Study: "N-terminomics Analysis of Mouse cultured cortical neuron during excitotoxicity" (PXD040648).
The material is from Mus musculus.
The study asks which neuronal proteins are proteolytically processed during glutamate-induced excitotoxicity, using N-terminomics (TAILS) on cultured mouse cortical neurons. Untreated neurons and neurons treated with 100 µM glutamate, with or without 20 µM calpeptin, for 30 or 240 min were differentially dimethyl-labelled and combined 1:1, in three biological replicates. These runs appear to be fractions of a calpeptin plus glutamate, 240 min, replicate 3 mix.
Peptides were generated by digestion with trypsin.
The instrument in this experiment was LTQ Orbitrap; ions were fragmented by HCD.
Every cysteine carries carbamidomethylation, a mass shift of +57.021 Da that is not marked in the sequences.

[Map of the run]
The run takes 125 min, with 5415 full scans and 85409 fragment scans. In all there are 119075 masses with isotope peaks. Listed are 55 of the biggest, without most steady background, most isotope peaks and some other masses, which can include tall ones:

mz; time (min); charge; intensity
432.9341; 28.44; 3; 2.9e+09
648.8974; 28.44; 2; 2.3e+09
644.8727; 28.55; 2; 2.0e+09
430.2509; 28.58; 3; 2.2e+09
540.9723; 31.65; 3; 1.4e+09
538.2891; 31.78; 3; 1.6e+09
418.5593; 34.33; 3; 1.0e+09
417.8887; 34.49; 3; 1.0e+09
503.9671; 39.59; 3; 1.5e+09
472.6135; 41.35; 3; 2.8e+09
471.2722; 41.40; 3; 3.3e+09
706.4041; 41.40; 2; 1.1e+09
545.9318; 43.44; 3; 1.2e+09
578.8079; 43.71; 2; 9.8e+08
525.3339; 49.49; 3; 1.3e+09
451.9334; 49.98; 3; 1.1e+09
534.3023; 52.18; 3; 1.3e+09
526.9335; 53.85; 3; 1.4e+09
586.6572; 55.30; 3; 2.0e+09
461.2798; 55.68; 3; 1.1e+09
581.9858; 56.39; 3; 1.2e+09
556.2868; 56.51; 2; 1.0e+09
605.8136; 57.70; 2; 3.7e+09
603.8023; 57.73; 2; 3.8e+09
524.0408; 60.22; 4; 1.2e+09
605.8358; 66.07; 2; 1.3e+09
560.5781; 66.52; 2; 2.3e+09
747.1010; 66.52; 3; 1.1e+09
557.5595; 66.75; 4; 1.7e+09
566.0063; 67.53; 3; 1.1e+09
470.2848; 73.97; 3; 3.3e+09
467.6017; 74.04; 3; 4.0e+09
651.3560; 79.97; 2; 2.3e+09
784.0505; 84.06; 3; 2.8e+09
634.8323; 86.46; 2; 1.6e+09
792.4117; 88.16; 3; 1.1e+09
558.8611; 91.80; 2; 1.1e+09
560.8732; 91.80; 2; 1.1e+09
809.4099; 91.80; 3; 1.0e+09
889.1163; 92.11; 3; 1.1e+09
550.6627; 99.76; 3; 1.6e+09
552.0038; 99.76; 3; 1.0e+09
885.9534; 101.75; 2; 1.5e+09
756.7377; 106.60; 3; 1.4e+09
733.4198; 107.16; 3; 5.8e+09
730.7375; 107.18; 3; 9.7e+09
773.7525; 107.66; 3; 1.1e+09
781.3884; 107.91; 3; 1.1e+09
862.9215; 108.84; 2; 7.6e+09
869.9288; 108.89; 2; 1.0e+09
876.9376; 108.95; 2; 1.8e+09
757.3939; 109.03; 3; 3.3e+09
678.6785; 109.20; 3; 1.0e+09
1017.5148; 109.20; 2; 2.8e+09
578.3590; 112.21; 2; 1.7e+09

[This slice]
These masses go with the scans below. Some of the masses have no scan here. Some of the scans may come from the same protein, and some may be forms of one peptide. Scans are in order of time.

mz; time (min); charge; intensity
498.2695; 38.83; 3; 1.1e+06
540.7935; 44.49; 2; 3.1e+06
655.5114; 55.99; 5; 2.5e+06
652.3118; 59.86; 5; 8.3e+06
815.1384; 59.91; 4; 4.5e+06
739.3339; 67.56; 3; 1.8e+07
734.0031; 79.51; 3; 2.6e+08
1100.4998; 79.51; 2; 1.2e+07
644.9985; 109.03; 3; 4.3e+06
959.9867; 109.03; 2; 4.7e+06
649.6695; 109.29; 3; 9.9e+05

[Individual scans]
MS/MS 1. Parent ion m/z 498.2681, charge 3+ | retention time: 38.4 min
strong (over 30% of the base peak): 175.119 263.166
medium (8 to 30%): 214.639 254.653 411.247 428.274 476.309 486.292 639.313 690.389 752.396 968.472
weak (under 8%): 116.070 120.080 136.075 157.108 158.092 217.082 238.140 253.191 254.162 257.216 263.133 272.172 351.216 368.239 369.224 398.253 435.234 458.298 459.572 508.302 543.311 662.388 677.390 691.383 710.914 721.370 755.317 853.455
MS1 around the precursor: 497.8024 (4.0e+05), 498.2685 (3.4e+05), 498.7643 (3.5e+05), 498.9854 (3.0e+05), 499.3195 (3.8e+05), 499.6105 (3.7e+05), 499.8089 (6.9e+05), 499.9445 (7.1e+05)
Best match: SEIK(me2)GFYDPPRR - 85%
Peak annotations:
imm F: 120.08
imm Y: 136.08
y(1)-H2O: 157.11
y(1)-NH3: 158.09
y(1): 175.12
y(3)++: 214.64
b(2): 217.08
internal PR: 254.16
y(4)-NH3++: 254.65
y(4)++: 263.17
internal PPR: 351.22
y(3)-NH3: 411.25
y(3): 428.27
a(4): 458.30
b(4): 486.29
y(4)-NH3: 508.30
b(5): 543.31
a(6): 662.39
b(6): 690.39
b(7): 853.46
b(8): 968.47

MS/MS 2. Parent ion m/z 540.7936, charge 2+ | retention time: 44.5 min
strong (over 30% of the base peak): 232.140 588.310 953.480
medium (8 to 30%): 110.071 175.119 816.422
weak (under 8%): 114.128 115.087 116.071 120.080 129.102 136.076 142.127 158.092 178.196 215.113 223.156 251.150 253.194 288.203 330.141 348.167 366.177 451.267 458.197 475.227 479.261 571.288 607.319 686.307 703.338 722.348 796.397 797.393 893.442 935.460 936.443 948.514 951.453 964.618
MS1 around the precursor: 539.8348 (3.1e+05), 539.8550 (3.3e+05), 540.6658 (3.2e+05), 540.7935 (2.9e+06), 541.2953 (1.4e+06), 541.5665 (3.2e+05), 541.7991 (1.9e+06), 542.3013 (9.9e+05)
Best match: (me2)-VHIDIGADGR - 90%
Peak annotations:
imm H: 110.07
y(1)-NH3: 158.09
y(1): 175.12
y(2)-NH3: 215.11
internal HI-CO: 223.16
y(2): 232.14
internal HI: 251.15
y(3)-NH3: 330.14
internal HID: 366.18
y(5)-NH3: 458.20
y(5): 475.23
internal HIDI: 479.26
y(6)-NH3: 571.29
y(6): 588.31
y(7)-NH3: 686.31
y(7): 703.34
y(8): 816.42
y(9): 953.48

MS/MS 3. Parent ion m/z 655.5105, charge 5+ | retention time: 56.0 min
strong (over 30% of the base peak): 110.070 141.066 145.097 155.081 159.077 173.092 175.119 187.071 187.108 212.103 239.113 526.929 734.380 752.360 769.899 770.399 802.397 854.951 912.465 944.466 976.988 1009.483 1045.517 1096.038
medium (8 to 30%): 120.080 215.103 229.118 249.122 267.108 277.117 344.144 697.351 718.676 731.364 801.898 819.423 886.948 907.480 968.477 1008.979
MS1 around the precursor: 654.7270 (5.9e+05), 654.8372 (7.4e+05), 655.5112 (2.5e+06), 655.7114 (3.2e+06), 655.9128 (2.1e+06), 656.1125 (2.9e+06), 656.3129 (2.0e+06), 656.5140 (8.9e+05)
Best match: ATGEADVEFVTHEDAVAAM(ox)SK(me2)DK(me2)NNMQHR - 20%; alternatively ATGEADVEFVTHEDAVAAMSK(me2)DK(me2)NNM(ox)QHR - 10%
Positional isomers that this scan does not fully resolve.
Peak annotations (top candidate):
imm H: 110.07
imm F: 120.08
a(2): 145.10
b(2)-H2O: 155.08
b(2): 173.09
y(1): 175.12
b(3)-H2O: 212.10
internal DVE: 344.14
y(18)+++: 718.68
y(19)+++: 752.36
y(13)-CH4SO++: 769.90
y(13)-CH4SO++ 13C: 770.40
y(13)++: 801.90
y(13)++ 13C: 802.40
y(15)-CH4SO++: 854.95
y(15)++: 886.95
y(16)-CH4SO++: 912.47
y(16)++: 944.47
y(17)-CH4SO++: 976.99
y(17)++: 1008.98
y(17)++ 13C: 1009.48

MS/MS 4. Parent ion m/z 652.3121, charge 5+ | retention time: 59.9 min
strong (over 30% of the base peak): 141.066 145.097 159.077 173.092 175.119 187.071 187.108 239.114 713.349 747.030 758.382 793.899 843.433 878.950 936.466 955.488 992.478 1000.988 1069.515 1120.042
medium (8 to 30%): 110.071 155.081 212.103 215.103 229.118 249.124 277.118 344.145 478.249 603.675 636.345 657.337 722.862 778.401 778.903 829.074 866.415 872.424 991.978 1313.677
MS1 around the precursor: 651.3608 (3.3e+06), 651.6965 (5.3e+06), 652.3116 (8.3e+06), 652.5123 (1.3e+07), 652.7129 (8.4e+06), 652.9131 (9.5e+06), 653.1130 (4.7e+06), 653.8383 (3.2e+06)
Best match: ATGEADVEFVTHEDAVAAMSK(me2)DK(me2)NNMQHR - 85%
Peak annotations:
imm H: 110.07
internal TG-H2O: 141.07
a(2): 145.10
b(2)-H2O: 155.08
internal TG: 159.08
b(2): 173.09
y(1): 175.12
internal GE: 187.07
internal DV-CO: 187.11
b(3)-H2O: 212.10
internal DV: 215.10
internal VE: 229.12
internal TH: 239.11
internal EF-CO: 249.12
internal EF: 277.12
internal DVE: 344.15
y(7)++: 478.25
y(10)++: 657.34
y(18)+++: 713.35
y(11)++: 722.86
y(19)+++: 747.03
y(12)++: 758.38
y(13)++: 793.90
y(21)+++: 829.07
y(14)++: 843.43
y(15)++: 878.95
y(16)++: 936.47
y(7): 955.49
y(17)-H2O++: 991.98
y(17)-NH3++: 992.48
y(17)++: 1000.99
y(18)++: 1069.52
y(19)++: 1120.04
y(10): 1313.68

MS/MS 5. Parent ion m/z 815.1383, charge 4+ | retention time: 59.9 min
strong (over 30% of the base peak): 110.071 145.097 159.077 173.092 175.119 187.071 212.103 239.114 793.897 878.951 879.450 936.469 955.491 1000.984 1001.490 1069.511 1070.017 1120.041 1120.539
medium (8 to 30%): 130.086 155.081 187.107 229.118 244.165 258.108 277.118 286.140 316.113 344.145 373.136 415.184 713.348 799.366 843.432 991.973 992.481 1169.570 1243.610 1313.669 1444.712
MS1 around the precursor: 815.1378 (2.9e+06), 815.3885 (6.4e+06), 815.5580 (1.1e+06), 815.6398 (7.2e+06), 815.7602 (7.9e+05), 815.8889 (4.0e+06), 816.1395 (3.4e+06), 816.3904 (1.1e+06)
Same neutral mass as scan 4, in a different charge state and at about the same time. The peaks in common include that scan's y(13)++, y(14)++, y(15)++, y(16)++, y(17)++, y(18)++, y(18)+++ and y(19)++.
Best match: ATGEADVEFVTHEDAVAAMSK(me2)DK(me2)NNMQHR - 85%
Peak annotations:
imm H: 110.07
a(2): 145.10
b(2)-H2O: 155.08
internal TG: 159.08
b(2): 173.09
y(1): 175.12
internal GE: 187.07
b(3)-H2O: 212.10
internal VE: 229.12
internal TH: 239.11
internal SK(me2): 244.17
internal GEA: 258.11
internal EF: 277.12
y(4)++: 286.14
internal EAD: 316.11
internal DVE: 344.15
internal GEAD: 373.14
internal EADV: 415.18
y(18)+++: 713.35
y(13)++: 793.90
y(6): 799.37
y(14)++: 843.43
y(15)++: 878.95
y(15)++ 13C: 879.45
y(16)++: 936.47
y(7): 955.49
y(17)-H2O++: 991.97
y(17)-NH3++: 992.48
y(17)++: 1000.98
y(17)++ 13C: 1001.49
y(18)++: 1069.51
y(18)++ 13C: 1070.02
y(19)++: 1120.04
y(19)++ 13C: 1120.54
y(20)++: 1169.57
y(10): 1313.67
y(11): 1444.71

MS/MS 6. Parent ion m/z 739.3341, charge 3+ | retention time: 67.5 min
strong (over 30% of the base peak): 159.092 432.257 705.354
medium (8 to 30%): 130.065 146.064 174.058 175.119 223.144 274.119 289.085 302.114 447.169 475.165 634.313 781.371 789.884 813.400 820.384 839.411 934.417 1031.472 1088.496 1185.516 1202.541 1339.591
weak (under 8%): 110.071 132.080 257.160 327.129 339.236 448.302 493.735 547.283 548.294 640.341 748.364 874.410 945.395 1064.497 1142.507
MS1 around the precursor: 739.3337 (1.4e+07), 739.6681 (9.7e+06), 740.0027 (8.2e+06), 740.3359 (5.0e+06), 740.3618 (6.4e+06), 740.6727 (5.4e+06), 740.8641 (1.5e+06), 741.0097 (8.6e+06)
Best match: MDWVM(ox)K(but)HNGPNDASDGTVR - 55%; alternatively M(ox)DWVMK(but)HNGPNDASDGTVR - 30%
Positional isomers that this scan does not fully resolve.
Peak annotations (top candidate):
imm H: 110.07
imm W: 159.09
y(1): 175.12
y(2)-NH3: 257.16
internal DW-CO: 274.12
internal DW: 302.11
internal PND: 327.13
y(4): 432.26
y(5): 547.28
y(6): 634.31
y(7): 705.35
b(6)-CH4SO: 813.40
y(8): 820.38
y(9): 934.42
y(10): 1031.47
b(8)-CH4SO: 1064.50
y(11): 1088.50
b(9): 1185.52
y(12): 1202.54
y(13): 1339.59

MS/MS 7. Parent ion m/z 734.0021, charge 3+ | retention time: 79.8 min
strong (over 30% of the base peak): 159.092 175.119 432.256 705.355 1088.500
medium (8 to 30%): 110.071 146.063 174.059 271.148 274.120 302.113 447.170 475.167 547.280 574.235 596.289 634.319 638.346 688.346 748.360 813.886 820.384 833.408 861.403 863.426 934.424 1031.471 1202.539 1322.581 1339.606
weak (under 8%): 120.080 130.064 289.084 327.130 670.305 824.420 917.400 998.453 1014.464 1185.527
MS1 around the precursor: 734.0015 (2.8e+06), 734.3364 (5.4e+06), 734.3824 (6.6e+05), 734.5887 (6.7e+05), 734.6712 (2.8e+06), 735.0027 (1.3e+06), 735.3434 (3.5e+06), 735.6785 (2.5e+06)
Best match: MDWVMK(but)HNGPNDASDGTVR - 90%
Peak annotations:
imm H: 110.07
imm W: 159.09
y(1): 175.12
internal DW-CO: 274.12
internal DW: 302.11
internal PND: 327.13
y(4): 432.26
y(5): 547.28
y(6): 634.32
y(13)++: 670.31
y(7): 705.36
y(8): 820.38
a(6): 833.41
b(6): 861.40
y(9)-NH3: 917.40
y(9): 934.42
b(7): 998.45
y(10)-NH3: 1014.46
y(10): 1031.47
y(11): 1088.50
y(12)-NH3: 1185.53
y(12): 1202.54
y(13)-NH3: 1322.58
y(13): 1339.61

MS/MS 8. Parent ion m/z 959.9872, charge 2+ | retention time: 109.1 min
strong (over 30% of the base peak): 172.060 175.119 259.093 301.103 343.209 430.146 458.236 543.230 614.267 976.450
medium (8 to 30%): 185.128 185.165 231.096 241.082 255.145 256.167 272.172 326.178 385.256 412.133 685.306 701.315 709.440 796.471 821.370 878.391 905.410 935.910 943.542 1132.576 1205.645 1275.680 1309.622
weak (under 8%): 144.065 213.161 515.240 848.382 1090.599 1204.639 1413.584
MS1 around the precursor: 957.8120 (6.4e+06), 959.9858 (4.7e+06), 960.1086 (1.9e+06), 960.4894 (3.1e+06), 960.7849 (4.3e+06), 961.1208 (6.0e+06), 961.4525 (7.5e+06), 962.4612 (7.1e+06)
Best match: ATENDIANFFSPLNPIR - 80%; alternatively ATENDIANFFSPLNIPR - 5%
These differ by one swap of neighbours.
Peak annotations (top candidate):
y(1): 175.12
y(3): 385.26
y(6): 709.44
y(7): 796.47
y(8): 943.54
b(9): 976.45
y(9): 1090.60
y(10): 1204.64
y(10) 13C: 1205.65
y(11): 1275.68

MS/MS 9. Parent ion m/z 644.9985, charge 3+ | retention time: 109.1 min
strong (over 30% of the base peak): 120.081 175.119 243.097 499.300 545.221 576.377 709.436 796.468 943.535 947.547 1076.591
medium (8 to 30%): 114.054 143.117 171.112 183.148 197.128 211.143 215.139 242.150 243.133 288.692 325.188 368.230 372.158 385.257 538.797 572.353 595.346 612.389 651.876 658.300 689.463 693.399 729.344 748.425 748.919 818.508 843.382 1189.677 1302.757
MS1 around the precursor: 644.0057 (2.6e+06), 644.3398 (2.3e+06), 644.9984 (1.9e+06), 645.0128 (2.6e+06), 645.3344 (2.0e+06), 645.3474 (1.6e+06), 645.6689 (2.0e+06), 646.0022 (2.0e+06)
Best match: ATEND(me)IANFFSPLNPIR - 50%; alternatively ATE(me)NDIANFFSPLNPIR - 40%
Positional isomers that this scan does not fully resolve.
Peak annotations (top candidate):
imm F: 120.08
y(1): 175.12
internal PL-CO: 183.15
internal PL: 211.14
internal D(me)I-CO: 215.14
internal D(me)I: 243.13
internal PLN: 325.19
y(3)-NH3: 368.23
y(3): 385.26
y(4): 499.30
b(5): 545.22
y(5): 612.39
b(6): 658.30
y(6): 709.44
b(7): 729.34
y(7): 796.47
b(8): 843.38
y(8): 943.54

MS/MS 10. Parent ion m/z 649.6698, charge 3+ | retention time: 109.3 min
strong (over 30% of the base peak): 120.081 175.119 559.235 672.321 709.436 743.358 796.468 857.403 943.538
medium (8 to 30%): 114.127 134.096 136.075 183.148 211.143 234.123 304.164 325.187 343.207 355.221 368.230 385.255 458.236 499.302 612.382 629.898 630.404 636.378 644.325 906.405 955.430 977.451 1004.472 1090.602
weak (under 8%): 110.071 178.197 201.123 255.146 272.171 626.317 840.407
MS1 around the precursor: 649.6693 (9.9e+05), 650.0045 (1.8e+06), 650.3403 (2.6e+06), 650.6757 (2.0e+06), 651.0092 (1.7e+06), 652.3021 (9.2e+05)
Best match: (me2)-ATENDIANFFSPLNPIR - 90%
Peak annotations:
imm F: 120.08
y(1): 175.12
internal PL-CO: 183.15
b(2): 201.12
internal PL: 211.14
internal PLN: 325.19
y(6)++: 355.22
y(3)-NH3: 368.23
y(3): 385.26
y(4): 499.30
b(5): 559.24
y(5): 612.38
a(6): 644.33
b(6): 672.32
y(6): 709.44
b(7): 743.36
y(7): 796.47
b(8): 857.40
y(8): 943.54
b(9): 1004.47
y(9): 1090.60

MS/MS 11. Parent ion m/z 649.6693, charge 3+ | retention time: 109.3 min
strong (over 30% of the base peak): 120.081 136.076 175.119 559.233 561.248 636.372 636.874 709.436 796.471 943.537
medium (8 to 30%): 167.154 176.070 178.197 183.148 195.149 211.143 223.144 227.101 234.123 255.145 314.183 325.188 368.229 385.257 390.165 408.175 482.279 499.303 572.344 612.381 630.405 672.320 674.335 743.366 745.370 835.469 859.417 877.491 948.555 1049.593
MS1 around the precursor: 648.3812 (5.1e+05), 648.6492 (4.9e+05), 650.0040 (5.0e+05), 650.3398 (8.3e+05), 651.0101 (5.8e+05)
Best match: none found

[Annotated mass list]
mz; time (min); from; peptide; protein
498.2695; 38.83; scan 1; SEIK(me2)GFYDPPRR; Hnrnph3
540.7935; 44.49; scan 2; (me2)-VHIDIGADGR; Hnrnph3
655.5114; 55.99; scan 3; ATGEADVEFVTHEDAVAAM(ox)SK(me2)DK(me2)NNMQHR (only a guess); Hnrnph3, if the peptide is right
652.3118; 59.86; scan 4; ATGEADVEFVTHEDAVAAMSK(me2)DK(me2)NNMQHR; Hnrnph3
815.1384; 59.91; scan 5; ATGEADVEFVTHEDAVAAMSK(me2)DK(me2)NNMQHR; Hnrnph3
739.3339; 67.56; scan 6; MDWVM(ox)K(but)HNGPNDASDGTVR (site uncertain); Hnrnph3
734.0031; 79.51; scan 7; MDWVMK(but)HNGPNDASDGTVR; Hnrnph3
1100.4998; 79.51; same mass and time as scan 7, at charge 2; MDWVMK(but)HNGPNDASDGTVR; Hnrnph3
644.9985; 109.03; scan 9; ATEND(me)IANFFSPLNPIR (site uncertain); Hnrnph3
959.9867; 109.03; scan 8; ATENDIANFFSPLNPIR (uncertain); Hnrnph3, if the peptide is right
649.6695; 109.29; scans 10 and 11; (me2)-ATENDIANFFSPLNPIR; Hnrnph3

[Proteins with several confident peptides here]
- Scans 1, 2, 4, 5, 6, 7, 9 and 10: 5 peptides of Heterogeneous nuclear ribonucleoprotein H3 (Hnrnph3, D3Z3N4). These scans cover residues 1-19, 94-105 and 206-261 of its 346 residues. Scans 3 and 8 may belong here too.